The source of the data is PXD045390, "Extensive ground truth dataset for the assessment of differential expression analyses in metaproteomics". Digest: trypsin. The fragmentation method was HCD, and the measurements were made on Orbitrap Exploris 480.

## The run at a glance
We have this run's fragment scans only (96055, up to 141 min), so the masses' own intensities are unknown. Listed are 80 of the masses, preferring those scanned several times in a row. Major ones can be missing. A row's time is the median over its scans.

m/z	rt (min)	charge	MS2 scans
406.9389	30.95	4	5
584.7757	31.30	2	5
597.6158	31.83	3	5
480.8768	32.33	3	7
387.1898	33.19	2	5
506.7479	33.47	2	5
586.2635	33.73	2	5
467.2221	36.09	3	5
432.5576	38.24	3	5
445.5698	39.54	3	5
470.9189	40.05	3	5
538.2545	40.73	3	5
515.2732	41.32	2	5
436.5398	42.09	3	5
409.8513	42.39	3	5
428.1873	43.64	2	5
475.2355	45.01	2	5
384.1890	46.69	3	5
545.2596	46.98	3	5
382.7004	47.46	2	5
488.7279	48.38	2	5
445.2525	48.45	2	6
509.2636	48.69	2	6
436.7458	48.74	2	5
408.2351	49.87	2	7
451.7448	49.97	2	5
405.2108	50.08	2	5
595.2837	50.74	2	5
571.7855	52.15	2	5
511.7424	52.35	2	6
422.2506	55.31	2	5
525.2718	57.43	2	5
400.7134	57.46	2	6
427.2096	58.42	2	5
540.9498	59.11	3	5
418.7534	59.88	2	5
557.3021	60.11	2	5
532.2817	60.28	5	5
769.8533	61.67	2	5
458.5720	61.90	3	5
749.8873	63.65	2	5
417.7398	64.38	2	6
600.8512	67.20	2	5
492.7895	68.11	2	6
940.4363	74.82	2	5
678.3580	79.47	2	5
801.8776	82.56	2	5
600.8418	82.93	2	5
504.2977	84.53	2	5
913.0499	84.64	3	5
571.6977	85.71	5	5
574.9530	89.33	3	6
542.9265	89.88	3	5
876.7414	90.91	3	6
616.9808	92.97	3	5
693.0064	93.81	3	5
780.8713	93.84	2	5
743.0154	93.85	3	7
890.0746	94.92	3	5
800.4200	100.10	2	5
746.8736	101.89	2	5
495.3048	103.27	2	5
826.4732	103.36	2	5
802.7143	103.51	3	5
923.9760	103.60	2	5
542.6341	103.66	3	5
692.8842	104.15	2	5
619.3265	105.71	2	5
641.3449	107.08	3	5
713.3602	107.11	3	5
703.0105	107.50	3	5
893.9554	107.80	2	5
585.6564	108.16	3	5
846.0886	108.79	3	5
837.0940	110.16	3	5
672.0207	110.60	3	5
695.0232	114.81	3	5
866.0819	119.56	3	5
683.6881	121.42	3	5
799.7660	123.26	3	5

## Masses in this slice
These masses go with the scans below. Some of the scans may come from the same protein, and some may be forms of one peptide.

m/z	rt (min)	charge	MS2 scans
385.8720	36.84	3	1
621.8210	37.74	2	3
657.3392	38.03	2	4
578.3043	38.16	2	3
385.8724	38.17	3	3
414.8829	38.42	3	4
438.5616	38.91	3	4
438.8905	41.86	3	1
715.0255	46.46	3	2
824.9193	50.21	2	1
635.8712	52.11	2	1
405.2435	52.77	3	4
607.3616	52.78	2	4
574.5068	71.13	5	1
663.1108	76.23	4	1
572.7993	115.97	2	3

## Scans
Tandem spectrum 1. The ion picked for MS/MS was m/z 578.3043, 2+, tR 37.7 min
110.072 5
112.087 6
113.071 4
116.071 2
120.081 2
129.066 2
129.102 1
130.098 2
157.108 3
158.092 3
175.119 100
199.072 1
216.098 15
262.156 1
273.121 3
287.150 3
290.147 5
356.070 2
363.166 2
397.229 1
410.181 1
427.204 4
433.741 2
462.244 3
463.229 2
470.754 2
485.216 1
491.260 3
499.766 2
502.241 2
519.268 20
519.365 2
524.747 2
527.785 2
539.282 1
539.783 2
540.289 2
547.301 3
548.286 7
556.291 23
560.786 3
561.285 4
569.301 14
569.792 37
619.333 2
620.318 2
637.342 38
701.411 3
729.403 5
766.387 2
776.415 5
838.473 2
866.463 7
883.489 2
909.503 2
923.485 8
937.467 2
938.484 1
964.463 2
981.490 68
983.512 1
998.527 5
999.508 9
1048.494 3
Candidates, best first: {"TNFRPLHDR": 0.99}
From: Co-chaperonin GroES (groES, B5ZRD7, Rhizobium leguminosarum)
Assignments: 175.119 [y1]; 981.490 [b8]; 637.342 [y5]; 569.792 [precursor-NH3²⁺]; 519.268 [b4]; 216.098 [b2]; 569.301 [precursor-H2O²⁺]; 923.485 [y7-NH3]; 866.463 [b7]; 112.087 [immonium R-NH3]; 110.072 [immonium H]; 729.403 [b6]; 776.415 [y6-NH3]; 290.147 [y2]; 427.204 [y3]; 701.411 [a6]; 158.092 [y1-NH3]; 273.121 [y2-NH3]; 462.244 [y7-NH3²⁺]; 157.108 [y1-H2O]; 502.241 [b4-NH3]; 620.318 [y5-NH3]; 619.333 [y5-H2O]; 120.081 [immonium F]; 540.289 [y4]; 527.785 [y8²⁺]; 463.229 [int(PLHD)]; 363.166 [b3]; 964.463 [b8-NH3]; 838.473 [a7]; 410.181 [y3-NH3]; 397.229 [y6²⁺]; 199.072 [b2-NH3]

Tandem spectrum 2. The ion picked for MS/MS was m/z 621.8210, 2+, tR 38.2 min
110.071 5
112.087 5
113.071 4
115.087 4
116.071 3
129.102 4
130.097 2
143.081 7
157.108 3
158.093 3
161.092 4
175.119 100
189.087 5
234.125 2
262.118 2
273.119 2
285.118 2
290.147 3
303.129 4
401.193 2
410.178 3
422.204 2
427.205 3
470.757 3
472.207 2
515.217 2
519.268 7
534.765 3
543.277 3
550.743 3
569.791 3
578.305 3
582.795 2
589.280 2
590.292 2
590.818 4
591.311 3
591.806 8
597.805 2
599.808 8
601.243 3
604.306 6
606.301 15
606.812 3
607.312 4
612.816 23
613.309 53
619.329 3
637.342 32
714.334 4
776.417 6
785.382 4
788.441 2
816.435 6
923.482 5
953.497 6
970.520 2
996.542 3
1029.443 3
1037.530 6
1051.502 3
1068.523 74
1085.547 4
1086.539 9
Against scan 1, the neutral mass is about 87.03 Da heavier. Recurring here: that scan's y1, y2, y3 and y5. Shifted by that mass: that scan's b2 to 303.129 (b3 here), b4 to 606.301 (b5 here), b6 to 816.435 (b7 here), b7 to 953.497 (b8 here), b8 to 1068.523 (b9 here).
Candidates, best first: {"STNFRPLHDR": 0.99}
From: Co-chaperonin GroES (groES, B5ZRD7, Rhizobium leguminosarum)
Assignments: 175.119 [y1]; 1068.523 [b9]; 613.309 [precursor-NH3²⁺]; 637.342 [y5]; 612.816 [precursor-H2O²⁺]; 606.301 [b5]; 519.268 [y8-NH3²⁺]; 1037.530 [y8-NH3]; 816.435 [b7]; 953.497 [b8]; 776.417 [y6-NH3]; 110.071 [immonium H]; 923.482 [y7-NH3]; 112.087 [immonium R-NH3]; 189.087 [b2]; 303.129 [b3]; 161.092 [a2]; 427.205 [y3]; 290.147 [y2]; 1051.502 [b9-NH3]; 534.765 [b9²⁺]; 410.178 [y3-NH3]; 578.305 [y9²⁺]; 470.757 [y7²⁺]; 619.329 [y5-H2O]; 157.108 [y1-H2O]; 158.093 [y1-NH3]; 569.791 [y9-NH3²⁺]; 788.441 [a7]; 262.118 [int(NF)]; 234.125 [int(NF-CO)]; 285.118 [b3-H2O]; 273.119 [y2-NH3]

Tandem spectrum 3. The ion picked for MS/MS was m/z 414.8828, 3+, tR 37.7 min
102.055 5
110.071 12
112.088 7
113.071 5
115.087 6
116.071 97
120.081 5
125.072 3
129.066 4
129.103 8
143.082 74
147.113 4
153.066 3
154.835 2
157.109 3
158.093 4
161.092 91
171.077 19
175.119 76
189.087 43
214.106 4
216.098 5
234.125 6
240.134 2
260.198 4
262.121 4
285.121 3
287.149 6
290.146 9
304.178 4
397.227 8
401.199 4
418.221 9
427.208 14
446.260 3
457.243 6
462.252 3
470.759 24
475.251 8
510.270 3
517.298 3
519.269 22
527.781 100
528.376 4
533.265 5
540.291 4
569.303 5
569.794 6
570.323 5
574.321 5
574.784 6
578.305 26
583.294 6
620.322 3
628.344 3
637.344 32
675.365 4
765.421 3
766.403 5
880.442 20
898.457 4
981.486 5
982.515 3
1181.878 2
Same neutral mass as scan 2, at another charge and at about the same time. Recurring here: that scan's b2, y1, y2, y3, y5, y7²⁺ and y9²⁺.
Candidates, best first: {"STNFRPLHDR": 0.99}
From: Co-chaperonin GroES (groES, B5ZRD7, Rhizobium leguminosarum)
Assignments: 527.781 [y8²⁺]; 161.092 [a2]; 175.119 [y1]; 189.087 [b2]; 637.344 [y5]; 578.305 [y9²⁺]; 470.759 [y7²⁺]; 519.269 [y8-NH3²⁺]; 171.077 [b2-H2O]; 427.208 [y3]; 110.071 [immonium H]; 290.146 [y2]; 418.221 [int(NFR)]; 397.227 [y6²⁺]; 112.088 [immonium R-NH3]; 569.794 [y9-NH3²⁺]; 234.125 [int(NF-CO)]; 120.081 [immonium F]; 216.098 [int(TN)]; 569.303 [y9-H2O²⁺]; 540.291 [y4]; 304.178 [int(FR)]; 214.106 [y3²⁺]; 262.121 [int(NF)]; 158.093 [y1-NH3]; 285.121 [b3-H2O]; 157.109 [y1-H2O]

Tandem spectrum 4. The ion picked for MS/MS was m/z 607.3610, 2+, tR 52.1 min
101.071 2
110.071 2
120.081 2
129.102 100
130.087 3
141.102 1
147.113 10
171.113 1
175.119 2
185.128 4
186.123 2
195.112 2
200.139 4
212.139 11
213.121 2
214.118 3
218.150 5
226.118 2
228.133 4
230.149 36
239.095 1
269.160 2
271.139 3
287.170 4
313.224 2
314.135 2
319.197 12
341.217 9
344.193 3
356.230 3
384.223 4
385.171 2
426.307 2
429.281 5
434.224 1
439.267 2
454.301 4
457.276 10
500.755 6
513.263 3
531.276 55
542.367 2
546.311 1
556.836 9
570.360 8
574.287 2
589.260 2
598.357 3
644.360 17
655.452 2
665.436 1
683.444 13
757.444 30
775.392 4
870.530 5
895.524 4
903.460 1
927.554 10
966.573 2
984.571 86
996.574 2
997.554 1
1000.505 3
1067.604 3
Candidates, best first: {"TKGGIIIPDTAK": 0.99}
From: Co-chaperonin GroES (groES, B5ZRD7, Rhizobium leguminosarum)
Assignments: 129.102 [y1-H2O]; 984.571 [y10]; 531.276 [y5]; 230.149 [b2]; 757.444 [y7]; 644.360 [y6]; 683.444 [b7]; 319.197 [y3]; 212.139 [b2-H2O]; 457.276 [b5]; 147.113 [y1]; 927.554 [y9]; 341.217 [int(GGII)]; 556.836 [y11²⁺]; 570.360 [b6]; 870.530 [y8]; 218.150 [y2]; 429.281 [a5]; 895.524 [b9]; 228.133 [int(GGI)]; 287.170 [b3]; 200.139 [y2-H2O]; 130.087 [y1-NH3]; 344.193 [b4]; 513.263 [y5-H2O]; 598.357 [precursor-H2O²⁺]; 1067.604 [b11]; 356.230 [int(KGGI)]; 385.171 [int(PDTA)]; 655.452 [a7]; 186.123 [int(KG)]; 542.367 [a6]; 269.160 [b3-H2O]; 314.135 [int(PDT)]; 213.121 [b2-NH3]; 996.574 [b10]; 439.267 [b5-H2O]; 665.436 [b7-H2O]; 434.224 [y4]; 171.113 [int(GI)]

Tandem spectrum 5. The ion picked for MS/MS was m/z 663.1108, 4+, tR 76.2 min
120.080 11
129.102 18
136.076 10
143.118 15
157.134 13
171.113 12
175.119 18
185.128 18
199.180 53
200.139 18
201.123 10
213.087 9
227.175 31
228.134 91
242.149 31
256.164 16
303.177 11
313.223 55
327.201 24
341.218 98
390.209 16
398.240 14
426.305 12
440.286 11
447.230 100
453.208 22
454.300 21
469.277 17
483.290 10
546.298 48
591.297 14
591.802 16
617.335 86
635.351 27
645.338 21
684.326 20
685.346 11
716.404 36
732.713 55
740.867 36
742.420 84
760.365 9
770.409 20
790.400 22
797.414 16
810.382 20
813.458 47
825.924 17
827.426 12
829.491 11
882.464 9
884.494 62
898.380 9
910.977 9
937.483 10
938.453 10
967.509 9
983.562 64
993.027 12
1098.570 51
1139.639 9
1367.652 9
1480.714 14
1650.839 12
Candidates, best first: {"GGIIIPDTAK[+57.0215]EKPQEGEIVAVGSGAR": 0.15, "GGIIIPDTAKEK[+57.0215]PQEGEIVAVGSGAR": 0.15}
Positional isomers that this scan does not fully resolve.
From: Co-chaperonin GroES (groES, B5ZRD7, Rhizobium leguminosarum), if the peptide is right
Assignments, assuming the first: 447.230 [y5]; 341.218 [b4]; 228.134 [b3]; 617.335 [y7]; 732.713 [y21³⁺]; 313.223 [a4]; 199.180 [int(II-CO)]; 1098.570 [y21²⁺]; 546.298 [y6]; 716.404 [y8]; 227.175 [int(II)]; 327.201 [int(VAVG)]; 454.300 [b5]; 645.338 [b18³⁺]; 770.409 [y22³⁺]; 175.119 [y1]; 200.139 [a3]; 390.209 [y4]; 143.118 [int(GI-CO)]; 426.305 [a5]; 171.113 [int(GI)]; 829.491 [y9]; 303.177 [y3]; 213.087 [int(PD)]; 967.509 [b18²⁺]; 910.977 [b17²⁺]

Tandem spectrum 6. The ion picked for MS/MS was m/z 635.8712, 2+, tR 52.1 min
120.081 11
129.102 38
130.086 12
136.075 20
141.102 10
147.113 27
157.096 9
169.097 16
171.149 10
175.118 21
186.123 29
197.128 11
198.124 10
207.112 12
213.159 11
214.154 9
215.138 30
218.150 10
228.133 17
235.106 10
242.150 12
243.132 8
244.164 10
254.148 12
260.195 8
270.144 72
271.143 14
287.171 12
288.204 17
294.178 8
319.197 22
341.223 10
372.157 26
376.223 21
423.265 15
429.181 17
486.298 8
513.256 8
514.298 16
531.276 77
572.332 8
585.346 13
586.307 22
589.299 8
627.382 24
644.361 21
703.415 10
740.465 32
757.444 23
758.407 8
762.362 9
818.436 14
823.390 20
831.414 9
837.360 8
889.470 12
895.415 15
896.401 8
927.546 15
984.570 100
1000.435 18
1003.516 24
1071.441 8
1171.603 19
Against scan 4, the neutral mass is about 57.02 Da heavier. The peaks in common include scan 4's y1, y2, y3, y5, y6, y7, y9 and y10. Shifted by that mass, divided by the ion's charge: that scan's b2 to 287.171, b5 to 514.298, b6 to 627.382, b7 to 740.465, y11²⁺ to 585.346.
Candidates, best first: {"TK[+57.0215]GGIIIPDTAK": 0.75}
From: Co-chaperonin GroES (groES, B5ZRD7, Rhizobium leguminosarum), if the peptide is right
Assignments: 984.570 [y10]; 531.276 [y5]; 270.144 [b2-NH3]; 129.102 [y1-H2O]; 740.465 [b7]; 147.113 [y1]; 627.382 [b6]; 757.444 [y7]; 319.197 [y3]; 644.361 [y6]; 228.133 [int(GGI)]; 514.298 [b5]; 927.546 [y9]; 585.346 [y11²⁺]; 287.171 [b2]; 130.086 [y1-NH3]; 218.150 [y2]

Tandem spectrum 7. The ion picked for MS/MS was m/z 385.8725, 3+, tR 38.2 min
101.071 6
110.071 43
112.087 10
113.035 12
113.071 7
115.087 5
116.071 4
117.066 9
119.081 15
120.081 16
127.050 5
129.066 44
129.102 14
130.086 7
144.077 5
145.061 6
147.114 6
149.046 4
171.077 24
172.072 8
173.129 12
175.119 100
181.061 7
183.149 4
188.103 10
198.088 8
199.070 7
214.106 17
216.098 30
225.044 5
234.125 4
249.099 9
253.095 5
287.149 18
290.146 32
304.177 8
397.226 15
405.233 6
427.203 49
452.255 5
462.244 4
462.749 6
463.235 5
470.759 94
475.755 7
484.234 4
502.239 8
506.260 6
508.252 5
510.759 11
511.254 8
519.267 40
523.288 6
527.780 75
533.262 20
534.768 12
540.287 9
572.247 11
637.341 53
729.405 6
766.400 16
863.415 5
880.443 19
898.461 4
The same neutral mass as scan 1, in a different charge state and at about the same time. Recurring here: that scan's b6, y1, y2, y3, y4, y5, y6²⁺ and y8²⁺.
Candidates, best first: {"TNFRPLHDR": 0.99}
From: Co-chaperonin GroES (groES, B5ZRD7, Rhizobium leguminosarum)
Assignments: 175.119 [y1]; 470.759 [y7²⁺]; 527.780 [y8²⁺]; 637.341 [y5]; 427.203 [y3]; 110.071 [immonium H]; 519.267 [b4]; 290.146 [y2]; 216.098 [b2]; 214.106 [y3²⁺]; 120.081 [immonium F]; 397.226 [y6²⁺]; 112.087 [immonium R-NH3]; 188.103 [a2]; 540.287 [y4]; 502.239 [b4-NH3]; 198.088 [b2-H2O]; 304.177 [int(FR)]; 199.070 [b2-NH3]; 729.405 [b6]; 253.095 [int(HD)]; 462.244 [y7-NH3²⁺]

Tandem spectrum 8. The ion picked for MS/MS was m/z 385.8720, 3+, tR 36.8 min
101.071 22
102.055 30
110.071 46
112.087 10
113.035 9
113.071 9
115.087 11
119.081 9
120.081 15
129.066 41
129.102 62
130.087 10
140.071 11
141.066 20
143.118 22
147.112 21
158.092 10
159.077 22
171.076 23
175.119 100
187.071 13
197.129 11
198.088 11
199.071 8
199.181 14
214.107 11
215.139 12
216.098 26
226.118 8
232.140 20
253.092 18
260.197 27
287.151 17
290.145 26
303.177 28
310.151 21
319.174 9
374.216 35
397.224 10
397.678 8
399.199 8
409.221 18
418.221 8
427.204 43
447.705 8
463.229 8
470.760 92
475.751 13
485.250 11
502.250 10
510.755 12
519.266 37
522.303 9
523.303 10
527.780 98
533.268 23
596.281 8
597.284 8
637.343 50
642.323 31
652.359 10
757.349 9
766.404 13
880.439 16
The same neutral mass as scan 1, at another charge. Recurring here: that scan's b2, b4, y1, y2, y3, y5, y6²⁺ and y8²⁺.
Candidates, best first: {"TNFRPLHDR": 0.99}
From: Co-chaperonin GroES (groES, B5ZRD7, Rhizobium leguminosarum)
Assignments: 175.119 [y1]; 527.780 [y8²⁺]; 470.760 [y7²⁺]; 637.343 [y5]; 110.071 [immonium H]; 427.204 [y3]; 519.266 [b4]; 290.145 [y2]; 216.098 [b2]; 253.092 [int(HD)]; 120.081 [immonium F]; 198.088 [b2-H2O]; 214.107 [y3²⁺]; 112.087 [immonium R-NH3]; 397.224 [y6²⁺]; 158.092 [y1-NH3]; 319.174 [y5²⁺]; 199.071 [b2-NH3]; 463.229 [int(PLHD)]; 418.221 [int(NFR)]

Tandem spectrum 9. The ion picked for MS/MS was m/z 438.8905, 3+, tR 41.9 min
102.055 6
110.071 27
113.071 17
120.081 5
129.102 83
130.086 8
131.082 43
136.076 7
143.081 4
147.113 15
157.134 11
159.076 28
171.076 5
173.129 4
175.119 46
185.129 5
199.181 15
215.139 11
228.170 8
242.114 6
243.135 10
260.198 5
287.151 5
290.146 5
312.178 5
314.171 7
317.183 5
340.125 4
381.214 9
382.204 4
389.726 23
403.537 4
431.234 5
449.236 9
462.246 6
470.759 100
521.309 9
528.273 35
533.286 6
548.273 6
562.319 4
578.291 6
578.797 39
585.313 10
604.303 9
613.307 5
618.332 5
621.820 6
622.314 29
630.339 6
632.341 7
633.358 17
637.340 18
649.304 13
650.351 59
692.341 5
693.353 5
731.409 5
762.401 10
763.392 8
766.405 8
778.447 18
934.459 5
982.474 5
Relative to scan 2, this peptide measures about 72.02 Da heavier. Recurring here: scan 2's y1, y2, y5 and y7²⁺.
Candidates, best first: {"ASTN[+0.9840]FRPLHDR": 0.99}
From: Co-chaperonin GroES (groES, B5ZRD7, Rhizobium leguminosarum)
Assignments: 470.759 [y7²⁺]; 175.119 [y1]; 131.082 [a2]; 578.797 [y9²⁺]; 528.273 [y8²⁺]; 622.314 [y10²⁺]; 159.076 [b2]; 110.071 [immonium H]; 637.340 [y5]; 462.246 [y7-NH3²⁺]; 242.114 [b3-H2O]; 613.307 [y10-H2O²⁺]; 120.081 [immonium F]; 290.146 [y2]

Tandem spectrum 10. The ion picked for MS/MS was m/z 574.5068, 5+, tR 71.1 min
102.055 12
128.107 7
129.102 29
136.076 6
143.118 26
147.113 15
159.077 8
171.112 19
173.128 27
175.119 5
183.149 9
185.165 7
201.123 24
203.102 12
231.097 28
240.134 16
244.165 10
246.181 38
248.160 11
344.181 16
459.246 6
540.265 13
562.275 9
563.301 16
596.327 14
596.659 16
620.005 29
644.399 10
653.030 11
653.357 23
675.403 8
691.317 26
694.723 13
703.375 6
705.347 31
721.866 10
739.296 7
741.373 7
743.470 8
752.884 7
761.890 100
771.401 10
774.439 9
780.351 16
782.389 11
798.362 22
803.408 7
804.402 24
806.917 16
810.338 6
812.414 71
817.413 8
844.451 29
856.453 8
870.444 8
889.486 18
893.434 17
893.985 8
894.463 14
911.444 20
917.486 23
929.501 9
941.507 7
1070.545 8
Candidates, best first: {"EKPQEGEIVAVGSGARDESGKVVALDVK isolated at M+1": 0.90}
From: Co-chaperonin GroES (groES, B5ZRD7, Rhizobium leguminosarum)
Assignments: 246.181 [y2]; 129.102 [y1-H2O]; 844.451 [y17²⁺]; 620.005 [y19³⁺]; 798.362 [b7]; 911.444 [b8]; 893.434 [b8-H2O]; 344.181 [y3-NH3]; 596.659 [y18³⁺ M+1]; 240.134 [b2-H2O]; 563.301 [y17³⁺]; 780.351 [b7-H2O]; 147.113 [y1]; 596.327 [y18³⁺]; 102.055 [a1]; 653.030 [y20³⁺]; 644.399 [y6]; 929.501 [y19²⁺]; 743.470 [y7]; 893.985 [y18²⁺]

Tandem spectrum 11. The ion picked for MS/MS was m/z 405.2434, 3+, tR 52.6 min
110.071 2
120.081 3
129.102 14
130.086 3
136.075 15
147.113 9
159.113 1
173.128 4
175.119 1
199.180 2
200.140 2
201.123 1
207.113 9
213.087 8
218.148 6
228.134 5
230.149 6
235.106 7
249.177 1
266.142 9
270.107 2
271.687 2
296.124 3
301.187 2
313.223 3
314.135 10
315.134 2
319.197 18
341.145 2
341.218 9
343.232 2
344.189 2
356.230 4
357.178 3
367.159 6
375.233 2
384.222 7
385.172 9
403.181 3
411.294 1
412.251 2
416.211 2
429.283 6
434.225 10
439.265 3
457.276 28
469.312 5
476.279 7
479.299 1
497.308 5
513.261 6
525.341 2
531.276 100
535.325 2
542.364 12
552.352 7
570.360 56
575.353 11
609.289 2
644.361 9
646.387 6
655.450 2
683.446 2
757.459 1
Same neutral mass as scan 4, at another charge and at about the same time. The peaks in common include scan 4's b6, b7, y1, y2, y3, y4, y5 and y6.
Candidates, best first: {"TKGGIIIPDTAK": 0.99}
From: Co-chaperonin GroES (groES, B5ZRD7, Rhizobium leguminosarum)
Assignments: 531.276 [y5]; 570.360 [b6]; 457.276 [b5]; 319.197 [y3]; 129.102 [y1-H2O]; 542.364 [a6]; 314.135 [int(PDT)]; 434.225 [y4]; 341.218 [int(GGII)]; 147.113 [y1]; 266.142 [y5²⁺]; 644.361 [y6]; 385.172 [int(PDTA)]; 213.087 [int(PD)]; 552.352 [b6-H2O]; 513.261 [y5-H2O]; 230.149 [b2]; 429.283 [a5]; 218.148 [y2]; 228.134 [int(GGI)]; 356.230 [int(KGGI)]; 296.124 [int(PDT-H2O)]; 130.086 [y1-NH3]; 439.265 [b5-H2O]; 683.446 [b7]; 301.187 [y3-H2O]; 200.140 [y2-H2O]; 416.211 [y4-H2O]; 655.450 [a7]; 344.189 [b4]; 201.123 [y2-NH3]
Apparently also in the isolation window: YAVTLSR, 2+, precursor 405.23. Ions: 175.119 [y1]; 235.106 [b2]; 375.233 [y3]; 476.279 [y4]; 575.353 [y5]; 646.387 [y6]

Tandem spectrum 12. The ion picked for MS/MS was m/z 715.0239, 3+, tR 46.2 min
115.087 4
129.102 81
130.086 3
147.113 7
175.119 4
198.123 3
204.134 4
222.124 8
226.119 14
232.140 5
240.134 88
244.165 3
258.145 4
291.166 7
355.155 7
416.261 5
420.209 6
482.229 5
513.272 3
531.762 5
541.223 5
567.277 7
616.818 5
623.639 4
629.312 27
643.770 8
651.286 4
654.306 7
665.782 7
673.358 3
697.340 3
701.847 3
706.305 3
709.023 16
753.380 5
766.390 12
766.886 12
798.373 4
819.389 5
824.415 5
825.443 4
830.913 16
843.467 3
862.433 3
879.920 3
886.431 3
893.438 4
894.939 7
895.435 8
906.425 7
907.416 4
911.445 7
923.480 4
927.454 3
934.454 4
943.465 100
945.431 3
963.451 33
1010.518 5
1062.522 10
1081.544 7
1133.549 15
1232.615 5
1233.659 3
Candidates, best first: {"EKPQEGEIVAVGSGARDESGK": 0.99}
From: Co-chaperonin GroES (groES, B5ZRD7, Rhizobium leguminosarum)
Assignments: 943.465 [y19²⁺]; 240.134 [b2-H2O]; 129.102 [y1-H2O]; 963.451 [y10]; 629.312 [y19³⁺]; 830.913 [y17²⁺]; 709.023 [precursor-H2O³⁺]; 1133.549 [y12]; 226.119 [int(PQ)]; 766.886 [y16²⁺ M+1]; 766.390 [y16²⁺]; 1062.522 [y11]; 895.435 [y18²⁺ M+1]; 291.166 [y3]; 911.445 [b8]; 654.306 [int(PQEGEI)]; 894.939 [y18²⁺]; 906.425 [y9]; 147.113 [y1]; 1081.544 [b10]; 567.277 [y12²⁺]; 420.209 [y4]; 541.223 [int(PQEGE)]; 1232.615 [y13]; 531.762 [y11²⁺]; 482.229 [y10²⁺]; 819.389 [y8]; 1010.518 [b9]; 616.818 [y13²⁺]; 204.134 [y2]; 258.145 [b2]; 798.373 [b7]; 893.438 [b8-H2O]; 934.454 [y19-H2O²⁺]; 198.123 [int(PQ-CO)]; 862.433 [b17²⁺]; 945.431 [y10-H2O]; 886.431 [y18-NH3²⁺]; 130.086 [y1-NH3]; 673.358 [y14²⁺]

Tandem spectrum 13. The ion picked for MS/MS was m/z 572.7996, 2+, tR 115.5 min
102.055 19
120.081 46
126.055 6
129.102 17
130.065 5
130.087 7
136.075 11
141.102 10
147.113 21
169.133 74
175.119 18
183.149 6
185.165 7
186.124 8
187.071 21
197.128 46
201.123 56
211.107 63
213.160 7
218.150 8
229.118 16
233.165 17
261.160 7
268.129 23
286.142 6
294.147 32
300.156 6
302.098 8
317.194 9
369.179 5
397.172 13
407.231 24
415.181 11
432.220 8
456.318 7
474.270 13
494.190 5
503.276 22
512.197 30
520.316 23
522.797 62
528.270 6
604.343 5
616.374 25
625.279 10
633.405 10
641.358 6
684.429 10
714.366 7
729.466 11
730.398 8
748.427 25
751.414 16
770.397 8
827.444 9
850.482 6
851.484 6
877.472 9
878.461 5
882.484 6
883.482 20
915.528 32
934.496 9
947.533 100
Candidates, best first: {"IN[-17.0265]GEDLLIM[+15.9949]K": 0.75}
From: a variant or close relative of Co-chaperonin GroES (groES, B5ZRD7, Rhizobium leguminosarum), if the peptide is right
Assignments: 211.107 [b2]; 294.147 [y2]; 512.197 [b5]; 616.374 [y5-NH3]; 748.427 [y6]; 407.231 [y3]; 520.316 [y4]; 268.129 [b3]; 147.113 [y1]; 102.055 [immonium E]; 129.102 [y1-H2O]; 397.172 [b4]; 415.181 [int(GEDL)]; 633.405 [y5]; 625.279 [b6]; 684.429 [y6-CH4SO]; 877.472 [y7]; 934.496 [y8]; 302.098 [int(GED)]; 456.318 [y4-CH4SO]; 130.087 [y1-NH3]; 494.190 [b5-H2O]; 369.179 [a4]

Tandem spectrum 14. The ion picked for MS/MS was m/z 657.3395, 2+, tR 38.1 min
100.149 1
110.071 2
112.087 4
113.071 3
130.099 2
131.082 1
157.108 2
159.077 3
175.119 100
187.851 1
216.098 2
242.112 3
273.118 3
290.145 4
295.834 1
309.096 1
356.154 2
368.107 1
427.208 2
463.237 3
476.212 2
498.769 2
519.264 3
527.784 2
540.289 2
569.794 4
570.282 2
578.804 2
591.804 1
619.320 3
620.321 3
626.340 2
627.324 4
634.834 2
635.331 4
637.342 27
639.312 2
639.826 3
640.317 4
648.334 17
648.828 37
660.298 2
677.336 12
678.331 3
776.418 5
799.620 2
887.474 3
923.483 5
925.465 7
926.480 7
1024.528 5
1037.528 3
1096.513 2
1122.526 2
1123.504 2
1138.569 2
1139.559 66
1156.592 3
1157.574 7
Relative to scan 9, this peptide measures about 0.99 Da lighter. Shared peaks include scan 9's b2, y1, y2 and y5. Shifted by that mass, divided by the ion's charge: scan 9's y8²⁺ to 527.784.
Candidates, best first: {"ASTNFRPLHDR": 0.99}
From: Co-chaperonin GroES (groES, B5ZRD7, Rhizobium leguminosarum)
Assignments: 175.119 [y1]; 1139.559 [b10]; 648.828 [precursor-NH3²⁺]; 637.342 [y5]; 648.334 [precursor-H2O²⁺]; 677.336 [b6]; 923.483 [y7-NH3]; 776.418 [y6-NH3]; 1024.528 [b9]; 569.794 [y9-NH3²⁺]; 290.145 [y2]; 112.087 [immonium R-NH3]; 273.118 [y2-NH3]; 887.474 [b8]; 242.112 [b3-H2O]; 519.264 [y8-NH3²⁺]; 620.321 [y5-NH3]; 159.077 [b2]; 1037.528 [y8-NH3]; 570.282 [b10²⁺]; 1122.526 [b10-NH3]; 356.154 [b4-H2O]; 157.108 [y1-H2O]; 110.071 [immonium H]; 1138.569 [y9-NH3]; 427.208 [y3]; 216.098 [int(TN)]; 527.784 [y8²⁺]; 540.289 [y4]; 131.082 [a2]

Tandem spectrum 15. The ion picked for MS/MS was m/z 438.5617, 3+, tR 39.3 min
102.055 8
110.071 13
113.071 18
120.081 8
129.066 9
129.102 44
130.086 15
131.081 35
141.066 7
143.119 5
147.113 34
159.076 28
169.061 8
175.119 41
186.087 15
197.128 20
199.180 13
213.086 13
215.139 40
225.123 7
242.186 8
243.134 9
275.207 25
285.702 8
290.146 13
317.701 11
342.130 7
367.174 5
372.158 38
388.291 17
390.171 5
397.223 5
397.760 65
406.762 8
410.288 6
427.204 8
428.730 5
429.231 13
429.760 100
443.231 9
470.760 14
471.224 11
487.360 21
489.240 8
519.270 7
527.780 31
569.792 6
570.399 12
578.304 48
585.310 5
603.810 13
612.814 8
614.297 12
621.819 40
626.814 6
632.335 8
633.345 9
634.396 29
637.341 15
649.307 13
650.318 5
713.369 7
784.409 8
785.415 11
The same neutral mass as scan 14, at another charge. Shared peaks include scan 14's b2, y1, y2, y3, y5 and y8²⁺.
Candidates, best first: {"ASTNFRPLHDR": 0.99}
From: Co-chaperonin GroES (groES, B5ZRD7, Rhizobium leguminosarum)
Assignments: 578.304 [y9²⁺]; 175.119 [y1]; 621.819 [y10²⁺]; 131.081 [a2]; 527.780 [y8²⁺]; 159.076 [b2]; 637.341 [y5]; 470.760 [y7²⁺]; 290.146 [y2]; 110.071 [immonium H]; 612.814 [y10-H2O²⁺]; 120.081 [immonium F]; 427.204 [y3]; 141.066 [b2-H2O]; 519.270 [y8-NH3²⁺]; 569.792 [y9-NH3²⁺]; 397.223 [y6²⁺]
Apparently also in the isolation window: ELM[+15.9949]VIKK, 2+, precursor 438.77. Ions: 147.113 [y1]; 243.134 [b2]; 275.207 [y2]; 388.291 [y3]; 390.171 [b3]; 487.360 [y4]; 489.240 [b4]; 634.396 [y5]

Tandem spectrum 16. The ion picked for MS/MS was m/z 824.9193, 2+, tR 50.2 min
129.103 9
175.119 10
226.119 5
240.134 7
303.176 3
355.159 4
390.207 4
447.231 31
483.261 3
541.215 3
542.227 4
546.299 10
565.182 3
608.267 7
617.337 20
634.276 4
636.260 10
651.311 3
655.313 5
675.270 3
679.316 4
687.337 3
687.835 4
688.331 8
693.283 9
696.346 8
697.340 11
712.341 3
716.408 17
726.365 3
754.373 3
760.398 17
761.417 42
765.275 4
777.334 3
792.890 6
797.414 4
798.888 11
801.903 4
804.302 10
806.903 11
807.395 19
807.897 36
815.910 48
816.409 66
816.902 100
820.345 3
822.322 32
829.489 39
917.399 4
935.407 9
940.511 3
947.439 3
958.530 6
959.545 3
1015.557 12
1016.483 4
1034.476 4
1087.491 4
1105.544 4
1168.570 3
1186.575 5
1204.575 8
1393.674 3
Candidates, best first: {"EKPQEGEIVAVGSGAR with a sodium ion in place of a proton (+21.982 Da); the site is not settled": 0.90}
From: Co-chaperonin GroES (groES, B5ZRD7, Rhizobium leguminosarum)
Assignments: 816.409 [precursor-NH3²⁺]; 815.910 [precursor-H2O²⁺]; 829.489 [y9]; 447.231 [y5]; 617.337 [y7]; 760.398 [y15²⁺]; 716.408 [y8]; 1015.557 [y11]; 175.119 [y1]; 546.299 [y6]; 696.346 [y14²⁺]; 240.134 [b2-H2O]; 958.530 [y10]; 226.119 [int(PQ)]; 687.835 [y14-NH3²⁺]; 390.207 [y4]; 634.276 [b5]; 820.345 [b7]; 303.176 [y3]; 483.261 [b4]; 940.511 [y10-H2O]; 687.337 [y14-H2O²⁺]

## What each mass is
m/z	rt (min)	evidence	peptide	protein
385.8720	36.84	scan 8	TNFRPLHDR	groES
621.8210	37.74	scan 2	STNFRPLHDR	groES
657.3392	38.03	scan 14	ASTNFRPLHDR	groES
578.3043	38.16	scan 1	TNFRPLHDR	groES
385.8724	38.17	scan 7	TNFRPLHDR	groES
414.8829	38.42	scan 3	STNFRPLHDR	groES
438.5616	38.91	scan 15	ASTNFRPLHDR	groES
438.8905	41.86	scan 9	ASTN[+0.9840]FRPLHDR	groES
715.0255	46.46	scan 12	EKPQEGEIVAVGSGARDESGK	groES
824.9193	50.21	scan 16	EKPQEGEIVAVGSGAR and a sodium ion in place of a proton (+21.982 Da), position not fixed by the fragments	groES
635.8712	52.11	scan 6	TK[+57.0215]GGIIIPDTAK (uncertain)	groES, if the peptide is right
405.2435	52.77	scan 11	TKGGIIIPDTAK	groES
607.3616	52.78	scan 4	TKGGIIIPDTAK	groES
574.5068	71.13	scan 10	EKPQEGEIVAVGSGARDESGKVVALDVK isolated at M+1	groES
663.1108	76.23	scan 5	GGIIIPDTAK[+57.0215]EKPQEGEIVAVGSGAR (only a guess)	groES, if the peptide is right
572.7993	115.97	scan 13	IN[-17.0265]GEDLLIM[+15.9949]K (uncertain)	a variant or close relative of groES, if the peptide is right

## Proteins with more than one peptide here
- Scans 1, 2, 3, 4, 7, 8, 9, 10, 11, 12, 14, 15 and 16: 7 peptides of Co-chaperonin GroES (groES, B5ZRD7, Rhizobium leguminosarum). These scans cover residues 2-12 and 24-63 of its 98 residues. Scans 5, 6 and 13 may belong here too.